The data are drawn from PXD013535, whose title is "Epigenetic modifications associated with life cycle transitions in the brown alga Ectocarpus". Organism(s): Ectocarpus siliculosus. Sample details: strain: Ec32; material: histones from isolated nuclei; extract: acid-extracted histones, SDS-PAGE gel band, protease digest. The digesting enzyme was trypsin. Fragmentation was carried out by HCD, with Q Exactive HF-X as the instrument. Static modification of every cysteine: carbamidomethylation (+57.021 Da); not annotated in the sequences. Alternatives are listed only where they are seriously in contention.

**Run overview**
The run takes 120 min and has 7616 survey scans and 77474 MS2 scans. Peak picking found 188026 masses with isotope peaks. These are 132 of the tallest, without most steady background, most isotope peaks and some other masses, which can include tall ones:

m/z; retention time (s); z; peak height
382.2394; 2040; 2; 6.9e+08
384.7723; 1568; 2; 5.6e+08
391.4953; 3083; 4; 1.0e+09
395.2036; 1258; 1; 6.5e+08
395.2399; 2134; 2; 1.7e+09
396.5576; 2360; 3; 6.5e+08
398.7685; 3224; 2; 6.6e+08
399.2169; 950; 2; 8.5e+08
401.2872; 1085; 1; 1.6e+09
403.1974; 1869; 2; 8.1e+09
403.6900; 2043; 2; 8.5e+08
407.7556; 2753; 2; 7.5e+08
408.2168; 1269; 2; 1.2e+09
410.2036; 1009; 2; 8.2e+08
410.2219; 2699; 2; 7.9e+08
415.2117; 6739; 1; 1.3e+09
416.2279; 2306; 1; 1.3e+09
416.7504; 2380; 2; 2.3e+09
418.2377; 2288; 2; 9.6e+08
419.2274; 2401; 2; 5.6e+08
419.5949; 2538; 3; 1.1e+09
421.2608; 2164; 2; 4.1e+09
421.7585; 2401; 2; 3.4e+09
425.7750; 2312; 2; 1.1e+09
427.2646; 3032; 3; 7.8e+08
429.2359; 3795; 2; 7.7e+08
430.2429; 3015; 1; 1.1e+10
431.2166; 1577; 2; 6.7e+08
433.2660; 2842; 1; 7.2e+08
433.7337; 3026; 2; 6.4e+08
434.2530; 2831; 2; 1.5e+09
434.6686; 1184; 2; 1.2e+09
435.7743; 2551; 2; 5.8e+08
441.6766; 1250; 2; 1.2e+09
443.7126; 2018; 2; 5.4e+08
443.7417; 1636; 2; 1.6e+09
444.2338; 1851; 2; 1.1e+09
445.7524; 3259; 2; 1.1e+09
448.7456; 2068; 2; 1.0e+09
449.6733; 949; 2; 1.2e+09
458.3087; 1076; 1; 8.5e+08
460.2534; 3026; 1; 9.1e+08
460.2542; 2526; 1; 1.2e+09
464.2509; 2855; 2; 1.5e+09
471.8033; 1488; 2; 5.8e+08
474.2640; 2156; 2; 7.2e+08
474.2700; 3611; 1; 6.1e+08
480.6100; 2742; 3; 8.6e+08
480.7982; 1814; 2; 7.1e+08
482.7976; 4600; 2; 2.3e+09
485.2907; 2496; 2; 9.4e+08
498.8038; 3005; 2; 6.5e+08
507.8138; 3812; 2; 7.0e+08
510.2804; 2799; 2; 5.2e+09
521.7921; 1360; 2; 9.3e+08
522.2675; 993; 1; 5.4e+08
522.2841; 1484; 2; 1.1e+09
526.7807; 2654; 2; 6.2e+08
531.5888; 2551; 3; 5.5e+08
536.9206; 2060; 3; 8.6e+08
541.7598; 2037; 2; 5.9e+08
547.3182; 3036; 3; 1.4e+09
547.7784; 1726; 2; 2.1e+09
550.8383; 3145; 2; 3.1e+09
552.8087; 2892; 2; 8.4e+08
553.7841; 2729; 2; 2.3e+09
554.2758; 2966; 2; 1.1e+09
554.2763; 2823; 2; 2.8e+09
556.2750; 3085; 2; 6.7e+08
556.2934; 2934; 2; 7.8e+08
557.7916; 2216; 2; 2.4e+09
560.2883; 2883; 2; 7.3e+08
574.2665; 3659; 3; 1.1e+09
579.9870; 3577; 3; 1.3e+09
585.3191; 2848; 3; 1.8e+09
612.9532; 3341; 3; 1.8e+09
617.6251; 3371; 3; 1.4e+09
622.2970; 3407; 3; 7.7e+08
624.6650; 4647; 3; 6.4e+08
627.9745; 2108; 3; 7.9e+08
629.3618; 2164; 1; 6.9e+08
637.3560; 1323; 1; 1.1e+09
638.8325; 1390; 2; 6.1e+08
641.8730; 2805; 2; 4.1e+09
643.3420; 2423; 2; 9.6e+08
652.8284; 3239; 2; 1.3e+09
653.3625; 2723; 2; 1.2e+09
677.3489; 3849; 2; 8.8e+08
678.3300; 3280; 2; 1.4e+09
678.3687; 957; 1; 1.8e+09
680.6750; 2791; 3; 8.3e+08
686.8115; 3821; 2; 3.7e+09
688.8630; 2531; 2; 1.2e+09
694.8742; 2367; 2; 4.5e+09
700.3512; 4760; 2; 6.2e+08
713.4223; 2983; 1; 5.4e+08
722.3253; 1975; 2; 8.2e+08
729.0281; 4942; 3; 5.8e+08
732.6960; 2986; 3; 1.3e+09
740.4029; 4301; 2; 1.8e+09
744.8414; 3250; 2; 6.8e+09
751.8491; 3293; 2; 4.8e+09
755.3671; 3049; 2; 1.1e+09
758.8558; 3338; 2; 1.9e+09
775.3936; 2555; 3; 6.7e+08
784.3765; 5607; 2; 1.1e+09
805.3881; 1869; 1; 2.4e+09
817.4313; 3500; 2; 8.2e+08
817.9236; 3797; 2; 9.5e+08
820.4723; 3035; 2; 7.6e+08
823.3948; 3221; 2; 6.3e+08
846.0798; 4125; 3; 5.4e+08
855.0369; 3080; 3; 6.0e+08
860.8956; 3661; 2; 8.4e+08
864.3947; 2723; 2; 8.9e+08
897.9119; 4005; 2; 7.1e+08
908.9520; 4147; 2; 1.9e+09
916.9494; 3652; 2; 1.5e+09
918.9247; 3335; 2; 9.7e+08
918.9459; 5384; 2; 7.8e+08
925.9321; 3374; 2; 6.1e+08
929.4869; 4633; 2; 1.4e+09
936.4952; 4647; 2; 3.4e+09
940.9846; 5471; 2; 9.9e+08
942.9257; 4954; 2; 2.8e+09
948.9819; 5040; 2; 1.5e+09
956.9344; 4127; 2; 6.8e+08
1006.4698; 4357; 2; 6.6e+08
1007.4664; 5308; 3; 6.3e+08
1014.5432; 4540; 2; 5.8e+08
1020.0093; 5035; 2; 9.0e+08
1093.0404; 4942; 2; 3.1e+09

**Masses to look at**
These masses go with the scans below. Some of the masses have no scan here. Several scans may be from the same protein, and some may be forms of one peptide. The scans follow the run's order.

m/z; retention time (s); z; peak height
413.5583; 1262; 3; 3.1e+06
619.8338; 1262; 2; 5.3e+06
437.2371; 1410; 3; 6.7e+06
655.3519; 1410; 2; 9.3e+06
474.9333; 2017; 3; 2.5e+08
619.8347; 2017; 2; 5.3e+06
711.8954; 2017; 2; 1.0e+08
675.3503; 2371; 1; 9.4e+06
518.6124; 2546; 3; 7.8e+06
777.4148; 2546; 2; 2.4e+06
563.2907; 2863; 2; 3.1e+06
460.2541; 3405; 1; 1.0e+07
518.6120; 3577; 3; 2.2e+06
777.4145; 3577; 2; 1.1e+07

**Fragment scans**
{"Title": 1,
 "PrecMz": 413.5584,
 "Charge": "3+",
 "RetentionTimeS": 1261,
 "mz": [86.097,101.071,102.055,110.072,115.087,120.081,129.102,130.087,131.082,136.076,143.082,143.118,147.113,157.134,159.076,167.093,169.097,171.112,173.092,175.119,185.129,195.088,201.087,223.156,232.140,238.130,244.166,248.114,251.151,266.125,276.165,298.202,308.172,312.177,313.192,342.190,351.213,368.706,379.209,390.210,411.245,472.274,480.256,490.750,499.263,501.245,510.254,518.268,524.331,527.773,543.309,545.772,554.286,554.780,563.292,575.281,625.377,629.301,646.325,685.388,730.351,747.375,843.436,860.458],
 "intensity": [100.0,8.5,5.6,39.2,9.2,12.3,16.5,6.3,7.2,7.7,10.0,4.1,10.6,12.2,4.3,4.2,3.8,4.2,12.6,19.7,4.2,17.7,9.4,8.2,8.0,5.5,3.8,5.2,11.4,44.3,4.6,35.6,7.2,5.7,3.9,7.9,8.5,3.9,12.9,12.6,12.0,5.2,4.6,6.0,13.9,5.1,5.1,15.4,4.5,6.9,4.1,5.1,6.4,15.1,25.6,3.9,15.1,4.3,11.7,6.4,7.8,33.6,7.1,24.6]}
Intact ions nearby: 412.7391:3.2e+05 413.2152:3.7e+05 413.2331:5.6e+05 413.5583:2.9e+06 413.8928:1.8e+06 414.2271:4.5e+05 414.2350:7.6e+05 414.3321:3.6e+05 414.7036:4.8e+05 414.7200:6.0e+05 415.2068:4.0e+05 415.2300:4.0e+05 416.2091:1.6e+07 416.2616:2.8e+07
Ions assigned:
ion	m/z
y1	175.119
y2	276.165
y3	390.210
y4	518.268
y5	646.325
y6	747.375
y7	860.458
y8^2	499.263
y9^2	527.773
y10^2	563.292
b2	185.129
b4	379.209
y4-NH3	501.245
y5-NH3	629.301
y6-NH3	730.351
y7-NH3	843.436
y8-NH3^2	490.750
y10-H2O^2	554.286
y10-NH3^2	554.780
a2	157.134
a4	351.213
internal GH-CO	167.093
internal GH	195.088
internal HL-CO	223.156
internal HL	251.151
internal AGH	266.125
internal GHL	308.172
internal HLTQ	480.256
L/I immonium	86.097
Q immonium	101.071
H immonium	110.072
Putative peptide: IAGHLTQQNTR (0.99)

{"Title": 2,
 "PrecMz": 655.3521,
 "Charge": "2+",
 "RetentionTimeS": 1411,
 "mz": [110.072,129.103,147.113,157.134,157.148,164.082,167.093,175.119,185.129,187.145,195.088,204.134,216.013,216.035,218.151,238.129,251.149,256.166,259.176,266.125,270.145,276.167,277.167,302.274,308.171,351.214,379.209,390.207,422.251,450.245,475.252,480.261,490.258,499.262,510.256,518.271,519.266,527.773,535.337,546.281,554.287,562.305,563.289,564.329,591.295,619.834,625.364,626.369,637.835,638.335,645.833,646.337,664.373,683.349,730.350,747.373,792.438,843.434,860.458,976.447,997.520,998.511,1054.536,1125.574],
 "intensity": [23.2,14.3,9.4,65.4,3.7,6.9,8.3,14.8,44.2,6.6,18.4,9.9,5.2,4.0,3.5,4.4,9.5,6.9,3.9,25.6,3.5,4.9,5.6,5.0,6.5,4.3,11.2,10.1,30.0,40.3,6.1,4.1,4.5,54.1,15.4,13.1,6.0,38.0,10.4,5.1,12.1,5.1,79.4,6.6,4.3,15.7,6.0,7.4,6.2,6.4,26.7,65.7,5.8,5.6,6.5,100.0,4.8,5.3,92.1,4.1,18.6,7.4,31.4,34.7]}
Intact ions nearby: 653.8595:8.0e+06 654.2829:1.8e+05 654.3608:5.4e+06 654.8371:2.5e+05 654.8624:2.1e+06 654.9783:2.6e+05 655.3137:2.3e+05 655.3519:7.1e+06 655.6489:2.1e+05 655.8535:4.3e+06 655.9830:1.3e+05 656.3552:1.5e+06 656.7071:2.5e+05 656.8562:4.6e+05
Compared with scan 1, this peptide measures about 71.04 Da heavier. The peaks in common include scan 1's y2, y3, y4, y6, y7, y8^2, y9^2 and y10^2. Moved by the same mass: that scan's b2 to 256.166 (b3 here), b4 to 450.245 (b5 here).
Ions assigned:
ion	m/z
y1	175.119
y2	276.167
y3	390.207
y4	518.271
y6	747.373
y7	860.458
y8	997.520
y8^2	499.262
y9	1054.536
y9^2	527.773
y10	1125.574
y10^2	563.289
y11^2	619.834
b2	185.129
b3	256.166
b5	450.245
b7	664.373
b8	792.438
y6-NH3	730.350
y7-NH3	843.434
y8-H2O^2	490.258
y9-NH3^2	519.266
y10-H2O^2	554.287
a2	157.134
a5	422.251
internal GH-CO	167.093
internal GH	195.088
internal HL	251.149
internal AGH	266.125
internal GHL	308.171
internal IAGH	379.209
H immonium	110.072
Putative peptide: AIAGHLTQQNTR (0.99)

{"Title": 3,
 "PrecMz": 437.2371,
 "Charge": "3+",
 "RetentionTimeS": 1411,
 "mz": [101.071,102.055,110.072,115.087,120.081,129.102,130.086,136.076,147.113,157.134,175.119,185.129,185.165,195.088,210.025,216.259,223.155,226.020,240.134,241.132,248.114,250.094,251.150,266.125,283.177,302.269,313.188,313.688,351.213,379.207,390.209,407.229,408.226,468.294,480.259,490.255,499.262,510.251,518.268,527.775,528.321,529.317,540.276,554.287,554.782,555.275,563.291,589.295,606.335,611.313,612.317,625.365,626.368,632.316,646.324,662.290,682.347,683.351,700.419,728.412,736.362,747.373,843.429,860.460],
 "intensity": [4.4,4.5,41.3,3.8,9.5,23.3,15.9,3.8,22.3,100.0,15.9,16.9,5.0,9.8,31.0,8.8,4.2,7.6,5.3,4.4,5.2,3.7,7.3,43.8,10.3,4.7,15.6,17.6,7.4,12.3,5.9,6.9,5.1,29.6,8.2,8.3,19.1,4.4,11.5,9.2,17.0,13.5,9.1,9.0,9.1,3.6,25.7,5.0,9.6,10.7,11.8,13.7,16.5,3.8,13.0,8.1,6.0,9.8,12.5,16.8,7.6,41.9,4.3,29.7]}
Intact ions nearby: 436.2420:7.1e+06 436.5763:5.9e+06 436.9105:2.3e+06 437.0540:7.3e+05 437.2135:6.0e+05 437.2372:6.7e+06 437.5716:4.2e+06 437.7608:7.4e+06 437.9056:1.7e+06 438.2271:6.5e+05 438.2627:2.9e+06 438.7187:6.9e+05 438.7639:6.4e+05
The same neutral mass as scan 2, at another charge and at about the same time. Recurring here: scan 2's y1, y3, y4, y6, y7, y8^2, y9^2 and y10^2.
Ions assigned:
ion	m/z
y1	175.119
y3	390.209
y4	518.268
y5	646.324
y6	747.373
y7	860.460
y8^2	499.262
y9^2	527.775
y10^2	563.291
b2	185.129
b4	313.188
y7-NH3	843.429
y8-H2O^2	490.255
y10-H2O^2	554.287
y10-NH3^2	554.782
a2	157.134
internal GH	195.088
internal HL-CO	223.155
internal HL	251.150
internal AGH	266.125
internal IAGH	379.207
internal HLTQ	480.259
Q immonium	101.071
H immonium	110.072
Putative peptide: AIAGHLTQQNTR (0.99)

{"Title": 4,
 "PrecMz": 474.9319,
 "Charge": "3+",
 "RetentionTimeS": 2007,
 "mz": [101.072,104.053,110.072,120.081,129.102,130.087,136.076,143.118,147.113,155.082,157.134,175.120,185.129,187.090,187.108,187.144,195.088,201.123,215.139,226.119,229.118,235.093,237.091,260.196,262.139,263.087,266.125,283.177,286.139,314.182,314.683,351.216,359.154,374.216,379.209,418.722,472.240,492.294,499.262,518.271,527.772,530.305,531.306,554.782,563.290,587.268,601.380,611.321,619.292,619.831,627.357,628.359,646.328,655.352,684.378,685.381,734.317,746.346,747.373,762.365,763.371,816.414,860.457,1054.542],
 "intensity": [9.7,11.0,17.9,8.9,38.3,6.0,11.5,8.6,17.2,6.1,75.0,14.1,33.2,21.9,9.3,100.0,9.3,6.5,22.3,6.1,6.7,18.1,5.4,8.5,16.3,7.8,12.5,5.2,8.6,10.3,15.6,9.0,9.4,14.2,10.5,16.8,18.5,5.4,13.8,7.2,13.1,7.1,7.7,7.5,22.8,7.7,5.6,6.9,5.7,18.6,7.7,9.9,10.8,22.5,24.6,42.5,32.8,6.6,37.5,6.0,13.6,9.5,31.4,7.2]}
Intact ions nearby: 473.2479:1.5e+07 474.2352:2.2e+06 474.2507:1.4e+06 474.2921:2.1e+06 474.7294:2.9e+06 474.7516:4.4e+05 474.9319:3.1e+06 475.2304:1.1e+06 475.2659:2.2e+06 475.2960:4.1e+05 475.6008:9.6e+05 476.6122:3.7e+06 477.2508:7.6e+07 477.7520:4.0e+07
Relative to scan 2, the neutral mass is about 113.08 Da heavier. The peaks in common include that scan's y4, y6, y7, y8^2, y9, y9^2, y10^2 and y11^2.
Ions assigned:
ion	m/z
y1	175.120
y4	518.271
y5	646.328
y6	747.373
y7	860.457
y8^2	499.262
y9	1054.542
y9^2	527.772
y10^2	563.290
y11^2	619.831
y12^2	655.352
b2	185.129
y10-NH3^2	554.782
y11-NH3^2	611.321
a2	157.134
internal AGH	266.125
internal IAGH	379.209
Q immonium	101.072
H immonium	110.072
Putative peptide: LAIAGHLTQQNTR (0.99)

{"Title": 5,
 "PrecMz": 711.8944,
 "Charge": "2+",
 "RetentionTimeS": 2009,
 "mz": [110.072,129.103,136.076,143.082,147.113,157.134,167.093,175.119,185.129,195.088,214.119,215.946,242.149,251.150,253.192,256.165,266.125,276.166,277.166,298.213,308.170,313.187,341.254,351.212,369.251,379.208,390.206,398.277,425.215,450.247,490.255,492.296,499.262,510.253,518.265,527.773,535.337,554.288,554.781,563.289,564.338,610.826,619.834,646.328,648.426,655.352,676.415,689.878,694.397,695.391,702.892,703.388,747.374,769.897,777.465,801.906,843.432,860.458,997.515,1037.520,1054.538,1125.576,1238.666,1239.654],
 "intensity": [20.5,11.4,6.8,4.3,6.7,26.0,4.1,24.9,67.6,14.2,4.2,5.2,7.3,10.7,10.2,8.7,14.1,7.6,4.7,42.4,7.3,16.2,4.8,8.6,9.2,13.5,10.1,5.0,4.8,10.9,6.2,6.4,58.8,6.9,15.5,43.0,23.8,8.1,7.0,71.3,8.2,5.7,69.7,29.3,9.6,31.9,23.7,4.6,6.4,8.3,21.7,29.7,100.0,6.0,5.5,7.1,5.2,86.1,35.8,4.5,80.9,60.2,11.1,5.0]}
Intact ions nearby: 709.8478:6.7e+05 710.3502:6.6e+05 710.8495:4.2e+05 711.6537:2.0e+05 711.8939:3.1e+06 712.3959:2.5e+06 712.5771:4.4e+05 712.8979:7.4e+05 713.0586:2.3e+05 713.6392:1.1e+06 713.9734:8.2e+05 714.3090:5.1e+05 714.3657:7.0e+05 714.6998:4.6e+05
Same neutral mass as scan 4, in a different charge state and at about the same time. Recurring here: that scan's y6, y7, y8^2, y9, y9^2, y10^2, y11^2 and y12^2.
Ions assigned:
ion	m/z
y1	175.119
y2	276.166
y3	390.206
y4	518.265
y5	646.328
y6	747.374
y7	860.458
y8	997.515
y8^2	499.262
y9	1054.538
y9^2	527.773
y10	1125.576
y10^2	563.289
y11	1238.666
y11^2	619.834
y12^2	655.352
b2	185.129
b3	298.213
b4	369.251
b7	676.415
b8	777.465
y7-NH3	843.432
y8-H2O^2	490.255
y9-NH3	1037.520
y10-H2O^2	554.288
y10-NH3^2	554.781
y11-H2O^2	610.826
a2	157.134
a4	341.254
precursor-H2O^2	702.892
internal GH-CO	167.093
internal GH	195.088
internal IAG	242.149
internal HL	251.150
internal AIA	256.165
internal AGH	266.125
internal GHL	308.170
internal AIAG	313.187
internal IAGH	379.208
H immonium	110.072
precursor-H2O^2 isotope	703.388
Putative peptide: LAIAGHLTQQNTR (0.99)

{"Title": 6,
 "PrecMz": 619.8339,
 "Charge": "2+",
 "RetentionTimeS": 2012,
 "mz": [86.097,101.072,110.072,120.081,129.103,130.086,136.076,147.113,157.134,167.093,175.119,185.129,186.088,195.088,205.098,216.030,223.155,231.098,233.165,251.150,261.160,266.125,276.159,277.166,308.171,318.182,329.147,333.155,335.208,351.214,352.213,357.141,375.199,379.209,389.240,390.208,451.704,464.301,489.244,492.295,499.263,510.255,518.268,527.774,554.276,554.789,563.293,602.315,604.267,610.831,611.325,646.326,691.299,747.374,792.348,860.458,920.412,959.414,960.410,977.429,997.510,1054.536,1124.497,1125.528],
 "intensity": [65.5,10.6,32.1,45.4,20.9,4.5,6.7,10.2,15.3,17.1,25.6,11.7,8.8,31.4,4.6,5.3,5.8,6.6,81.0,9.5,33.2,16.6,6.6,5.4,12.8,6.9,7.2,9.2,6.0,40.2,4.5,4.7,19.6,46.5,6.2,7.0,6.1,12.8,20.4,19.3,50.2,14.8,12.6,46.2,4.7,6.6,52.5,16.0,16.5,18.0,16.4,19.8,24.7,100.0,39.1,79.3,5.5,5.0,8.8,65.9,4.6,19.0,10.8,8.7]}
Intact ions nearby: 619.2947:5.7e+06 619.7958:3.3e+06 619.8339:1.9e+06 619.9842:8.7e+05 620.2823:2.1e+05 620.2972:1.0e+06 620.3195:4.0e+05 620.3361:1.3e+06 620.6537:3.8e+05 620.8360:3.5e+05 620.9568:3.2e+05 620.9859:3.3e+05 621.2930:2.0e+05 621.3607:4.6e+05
Same neutral mass as scan 1, in a different charge state, but 13 min later. Recurring here: scan 1's y3, y4, y5, y6, y7, y8^2, y9^2 and y10^2.
Ions assigned:
ion	m/z
y1	175.119
y3	390.208
y4	518.268
y5	646.326
y6	747.374
y7	860.458
y8	997.510
y8^2	499.263
y9	1054.536
y9^2	527.774
y10^2	563.293
b2	185.129
b4	379.209
b5	492.295
a2	157.134
a4	351.214
a5	464.301
precursor-H2O^2	610.831
precursor-NH3^2	611.325
internal GH-CO	167.093
internal GH	195.088
internal HL-CO	223.155
internal HL	251.150
internal AGH	266.125
internal GHL	308.171
L/I immonium	86.097
Q immonium	101.072
H immonium	110.072
Putative peptide: IAGHLTQQNTR (0.99)

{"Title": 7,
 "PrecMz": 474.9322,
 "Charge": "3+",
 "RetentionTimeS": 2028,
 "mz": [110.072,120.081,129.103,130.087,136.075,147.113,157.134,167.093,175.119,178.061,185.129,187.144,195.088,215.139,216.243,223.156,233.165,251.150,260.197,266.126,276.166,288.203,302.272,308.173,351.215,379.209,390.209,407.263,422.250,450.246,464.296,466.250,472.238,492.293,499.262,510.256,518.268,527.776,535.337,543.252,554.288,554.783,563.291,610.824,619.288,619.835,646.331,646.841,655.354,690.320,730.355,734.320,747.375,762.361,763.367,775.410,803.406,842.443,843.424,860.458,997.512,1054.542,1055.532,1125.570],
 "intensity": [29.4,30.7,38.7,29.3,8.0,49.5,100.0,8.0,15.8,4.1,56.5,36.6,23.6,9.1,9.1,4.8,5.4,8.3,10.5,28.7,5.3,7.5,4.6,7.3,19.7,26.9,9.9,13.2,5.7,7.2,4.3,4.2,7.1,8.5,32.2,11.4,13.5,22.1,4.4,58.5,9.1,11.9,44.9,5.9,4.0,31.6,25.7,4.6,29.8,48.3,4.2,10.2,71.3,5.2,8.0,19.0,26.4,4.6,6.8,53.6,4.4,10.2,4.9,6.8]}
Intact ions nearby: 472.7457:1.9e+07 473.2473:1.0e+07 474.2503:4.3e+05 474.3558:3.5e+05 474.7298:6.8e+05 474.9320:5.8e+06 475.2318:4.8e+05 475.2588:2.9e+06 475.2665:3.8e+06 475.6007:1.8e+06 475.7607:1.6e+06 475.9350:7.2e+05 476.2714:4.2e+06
The same neutral mass as scan 5, in a different charge state and at about the same time. Shared peaks include that scan's y8, y8^2, y9, y9^2, y10, y10^2, y11^2 and y12^2.
Ions assigned:
ion	m/z
y1	175.119
y2	276.166
y3	390.209
y4	518.268
y5	646.331
y6	747.375
y7	860.458
y8	997.512
y8^2	499.262
y9	1054.542
y9^2	527.776
y10	1125.570
y10^2	563.291
y11^2	619.835
y12^2	655.354
b2	185.129
y6-NH3	730.355
y7-H2O	842.443
y7-NH3	843.424
y10-H2O^2	554.288
y10-NH3^2	554.783
y11-H2O^2	610.824
y12-NH3^2	646.841
a2	157.134
internal GH-CO	167.093
internal LT-CO	187.144
internal GH	195.088
internal LT	215.139
internal HL-CO	223.156
internal HL	251.150
internal AGH	266.126
internal GHL	308.173
internal IAGH	379.209
H immonium	110.072
Putative peptide: LAIAGHLTQQNTR (0.99)

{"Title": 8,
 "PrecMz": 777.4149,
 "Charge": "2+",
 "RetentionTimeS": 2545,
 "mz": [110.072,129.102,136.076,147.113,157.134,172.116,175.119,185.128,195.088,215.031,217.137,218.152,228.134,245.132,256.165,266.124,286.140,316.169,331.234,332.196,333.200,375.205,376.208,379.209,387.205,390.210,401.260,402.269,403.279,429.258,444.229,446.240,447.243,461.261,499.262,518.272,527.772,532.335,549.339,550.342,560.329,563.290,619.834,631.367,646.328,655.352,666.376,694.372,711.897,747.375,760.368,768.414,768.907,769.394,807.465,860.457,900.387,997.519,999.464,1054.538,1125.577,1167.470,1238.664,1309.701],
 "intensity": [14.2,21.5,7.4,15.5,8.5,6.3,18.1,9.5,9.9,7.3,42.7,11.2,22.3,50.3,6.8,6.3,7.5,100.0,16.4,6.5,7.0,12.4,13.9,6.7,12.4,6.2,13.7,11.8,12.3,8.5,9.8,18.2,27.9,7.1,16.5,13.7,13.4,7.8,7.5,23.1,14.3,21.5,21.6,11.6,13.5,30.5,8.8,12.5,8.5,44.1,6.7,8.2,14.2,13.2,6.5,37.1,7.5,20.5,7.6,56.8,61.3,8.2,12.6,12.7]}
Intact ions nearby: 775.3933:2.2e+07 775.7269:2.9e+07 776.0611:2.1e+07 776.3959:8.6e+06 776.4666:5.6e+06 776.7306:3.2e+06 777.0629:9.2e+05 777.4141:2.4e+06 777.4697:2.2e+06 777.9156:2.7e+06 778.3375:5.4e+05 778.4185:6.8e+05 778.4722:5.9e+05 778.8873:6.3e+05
Relative to scan 7, the neutral mass is about 131.04 Da heavier. Recurring here: scan 7's y8, y8^2, y9, y9^2, y10, y10^2, y11^2 and y12^2. Moved by the same mass: scan 7's b2 to 316.169 (b3 here).
Ions assigned:
ion	m/z
y1	175.119
y3	390.210
y4	518.272
y5	646.328
y6	747.375
y7	860.457
y8	997.519
y8^2	499.262
y9	1054.538
y9^2	527.772
y10	1125.577
y10^2	563.290
y11	1238.664
y11^2	619.834
y12	1309.701
y12^2	655.352
y13^2	711.897
b2	245.132
b3	316.169
b4	429.258
b7	694.372
a2	217.137
a4	401.260
a7	666.376
precursor-H2O^2	768.414
precursor-NH3^2	768.907
internal LA-CO	157.134
internal LA	185.128
internal GH	195.088
internal AIA	256.165
internal AGH	266.124
internal IAGH	379.209
H immonium	110.072
Putative peptide: MLAIAGHLTQQNTR (0.99)

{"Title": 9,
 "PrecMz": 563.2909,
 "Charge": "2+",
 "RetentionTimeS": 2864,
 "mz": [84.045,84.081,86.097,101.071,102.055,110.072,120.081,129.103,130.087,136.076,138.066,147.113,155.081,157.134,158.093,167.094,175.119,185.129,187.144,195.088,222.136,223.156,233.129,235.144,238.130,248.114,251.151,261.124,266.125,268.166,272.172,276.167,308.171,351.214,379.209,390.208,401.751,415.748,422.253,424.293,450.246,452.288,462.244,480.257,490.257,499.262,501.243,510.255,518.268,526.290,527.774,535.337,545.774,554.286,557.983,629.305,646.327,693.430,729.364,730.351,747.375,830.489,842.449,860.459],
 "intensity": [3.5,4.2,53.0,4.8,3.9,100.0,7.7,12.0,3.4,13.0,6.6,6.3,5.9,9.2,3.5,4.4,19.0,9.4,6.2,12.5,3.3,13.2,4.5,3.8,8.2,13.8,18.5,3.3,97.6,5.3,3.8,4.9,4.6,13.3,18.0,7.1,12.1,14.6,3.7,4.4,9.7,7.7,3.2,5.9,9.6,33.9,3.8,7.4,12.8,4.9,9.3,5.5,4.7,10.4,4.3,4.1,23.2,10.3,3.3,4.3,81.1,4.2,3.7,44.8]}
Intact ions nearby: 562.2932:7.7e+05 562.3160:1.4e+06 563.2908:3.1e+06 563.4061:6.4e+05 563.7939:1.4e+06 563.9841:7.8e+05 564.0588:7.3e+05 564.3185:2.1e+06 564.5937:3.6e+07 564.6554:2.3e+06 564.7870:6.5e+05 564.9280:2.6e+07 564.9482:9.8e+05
Compared with scan 6, the neutral mass is about 113.09 Da lighter. Shared peaks include scan 6's y1, y3, y4, y5, y6, y7, y8^2 and y9^2. Moved by the same mass: that scan's b4 to 266.125 (b3 here), b5 to 379.209 (b4 here).
Ions assigned:
ion	m/z
y1	175.119
y2	276.167
y3	390.208
y4	518.268
y5	646.327
y6	747.375
y7	860.459
y8^2	499.262
y9^2	527.774
b3	266.125
b4	379.209
b5	480.257
y1-NH3	158.093
y4-NH3	501.243
y5-NH3	629.305
y6-H2O	729.364
y6-NH3	730.351
y7-H2O	842.449
y8-H2O^2	490.257
b3-H2O	248.114
b5-H2O	462.244
a2	101.071
a3	238.130
a4	351.214
precursor-H2O^2	554.286
internal GH-CO	167.094
internal GH	195.088
internal HL-CO	223.156
internal HL	251.151
internal GHL	308.171
Q-NH3 immonium	84.045
L/I immonium	86.097
H immonium	110.072
Putative peptide: AGHLTQQNTR (0.99)

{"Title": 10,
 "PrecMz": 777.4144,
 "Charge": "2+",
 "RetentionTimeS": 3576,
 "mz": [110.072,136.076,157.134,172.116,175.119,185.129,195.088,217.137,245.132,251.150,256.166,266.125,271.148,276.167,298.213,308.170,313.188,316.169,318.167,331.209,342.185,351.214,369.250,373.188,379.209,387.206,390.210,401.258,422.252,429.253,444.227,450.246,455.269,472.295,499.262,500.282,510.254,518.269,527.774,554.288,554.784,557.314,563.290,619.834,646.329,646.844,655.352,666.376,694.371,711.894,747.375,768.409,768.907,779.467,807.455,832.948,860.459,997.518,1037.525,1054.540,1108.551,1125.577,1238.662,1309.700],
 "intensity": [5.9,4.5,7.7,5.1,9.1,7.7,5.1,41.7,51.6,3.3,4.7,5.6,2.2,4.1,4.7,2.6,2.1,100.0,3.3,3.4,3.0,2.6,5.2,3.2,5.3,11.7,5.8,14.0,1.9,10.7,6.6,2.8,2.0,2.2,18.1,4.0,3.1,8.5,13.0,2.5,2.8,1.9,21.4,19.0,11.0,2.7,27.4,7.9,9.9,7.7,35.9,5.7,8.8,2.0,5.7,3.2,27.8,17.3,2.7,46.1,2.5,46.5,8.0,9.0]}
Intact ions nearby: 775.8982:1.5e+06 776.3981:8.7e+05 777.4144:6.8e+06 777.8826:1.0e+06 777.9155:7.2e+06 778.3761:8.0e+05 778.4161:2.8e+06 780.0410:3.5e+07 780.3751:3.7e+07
The same precursor as scan 8, but 17 min later. The peaks in common include that scan's y9^2, y10, y10^2, y11, y11^2, y12, y12^2 and y13^2.
Ions assigned:
ion	m/z
y1	175.119
y2	276.167
y3	390.210
y4	518.269
y5	646.329
y6	747.375
y7	860.459
y8	997.518
y8^2	499.262
y9	1054.540
y9^2	527.774
y10	1125.577
y10^2	563.290
y11	1238.662
y11^2	619.834
y12	1309.700
y12^2	655.352
y13^2	711.894
b2	245.132
b3	316.169
b4	429.253
b6	557.314
b7	694.371
b8	807.455
y10-NH3	1108.551
y10-H2O^2	554.288
y10-NH3^2	554.784
y12-NH3^2	646.844
a2	217.137
a4	401.258
a7	666.376
precursor-H2O^2	768.409
precursor-NH3^2	768.907
internal LA-CO	157.134
internal LA	185.129
internal GH	195.088
internal HL	251.150
internal AIA	256.166
internal AGH	266.125
internal LAI	298.213
internal GHL	308.170
internal AIAG	313.188
internal LAIA	369.250
internal IAGH	379.209
H immonium	110.072
Putative peptide: MLAIAGHLTQQNTR (0.99)

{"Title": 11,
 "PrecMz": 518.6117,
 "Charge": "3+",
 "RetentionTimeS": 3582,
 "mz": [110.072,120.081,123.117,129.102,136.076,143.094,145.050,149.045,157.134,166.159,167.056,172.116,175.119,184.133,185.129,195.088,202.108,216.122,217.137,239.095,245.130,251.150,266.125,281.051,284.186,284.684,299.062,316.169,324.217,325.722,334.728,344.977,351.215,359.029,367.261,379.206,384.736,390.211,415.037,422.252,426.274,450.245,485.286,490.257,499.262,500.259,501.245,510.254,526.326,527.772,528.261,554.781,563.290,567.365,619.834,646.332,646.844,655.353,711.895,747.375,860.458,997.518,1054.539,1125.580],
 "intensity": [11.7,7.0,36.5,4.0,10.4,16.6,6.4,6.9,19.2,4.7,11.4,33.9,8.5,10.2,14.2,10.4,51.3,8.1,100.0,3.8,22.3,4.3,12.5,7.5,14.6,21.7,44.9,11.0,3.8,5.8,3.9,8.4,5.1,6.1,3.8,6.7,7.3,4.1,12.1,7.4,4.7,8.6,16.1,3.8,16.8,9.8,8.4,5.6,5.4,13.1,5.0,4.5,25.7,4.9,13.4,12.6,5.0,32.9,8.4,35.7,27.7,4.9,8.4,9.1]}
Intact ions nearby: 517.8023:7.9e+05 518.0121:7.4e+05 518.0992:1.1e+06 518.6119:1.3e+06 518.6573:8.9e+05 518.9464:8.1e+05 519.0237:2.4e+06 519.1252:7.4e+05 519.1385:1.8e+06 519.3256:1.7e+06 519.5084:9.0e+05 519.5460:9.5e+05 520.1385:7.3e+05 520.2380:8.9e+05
Same neutral mass as scan 10, at another charge and at about the same time. The peaks in common include scan 10's y8^2, y9, y9^2, y10, y10^2, y11^2, y12^2 and y13^2.
Ions assigned:
ion	m/z
y1	175.119
y3	390.211
y5	646.332
y6	747.375
y7	860.458
y8	997.518
y8^2	499.262
y9	1054.539
y9^2	527.772
y10	1125.580
y10^2	563.290
y11^2	619.834
y12^2	655.353
y13^2	711.895
b2	245.130
b3	316.169
y4-H2O	500.259
y4-NH3	501.245
y8-H2O^2	490.257
y10-NH3^2	554.781
y12-NH3^2	646.844
a2	217.137
internal LA-CO	157.134
internal LA	185.129
internal GH	195.088
internal HL	251.150
internal AGH	266.125
internal IAGH	379.206
H immonium	110.072
Putative peptide: MLAIAGHLTQQNTR (0.99)

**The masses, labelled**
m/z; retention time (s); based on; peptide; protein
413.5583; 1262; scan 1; IAGHLTQQNTR; LHCP48
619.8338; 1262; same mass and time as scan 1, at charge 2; IAGHLTQQNTR; LHCP48
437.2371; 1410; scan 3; AIAGHLTQQNTR; LHCP48
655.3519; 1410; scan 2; AIAGHLTQQNTR; LHCP48
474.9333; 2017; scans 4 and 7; LAIAGHLTQQNTR; LHCP48
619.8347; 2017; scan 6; IAGHLTQQNTR; LHCP48
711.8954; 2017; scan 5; LAIAGHLTQQNTR; LHCP48
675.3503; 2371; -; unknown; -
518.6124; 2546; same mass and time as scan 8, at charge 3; MLAIAGHLTQQNTR; LHCP48
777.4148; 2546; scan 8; MLAIAGHLTQQNTR; LHCP48
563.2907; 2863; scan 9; AGHLTQQNTR; LHCP48
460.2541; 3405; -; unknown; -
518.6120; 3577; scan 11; MLAIAGHLTQQNTR; LHCP48
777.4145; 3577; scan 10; MLAIAGHLTQQNTR; LHCP48

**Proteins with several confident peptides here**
- Scans 1, 2, 3, 4, 5, 6, 7, 8, 9, 10 and 11: 5 peptides of Light harvesting complex protein (LHCP48, D8LNK6). These scans cover residues 84-97 of its 377 residues.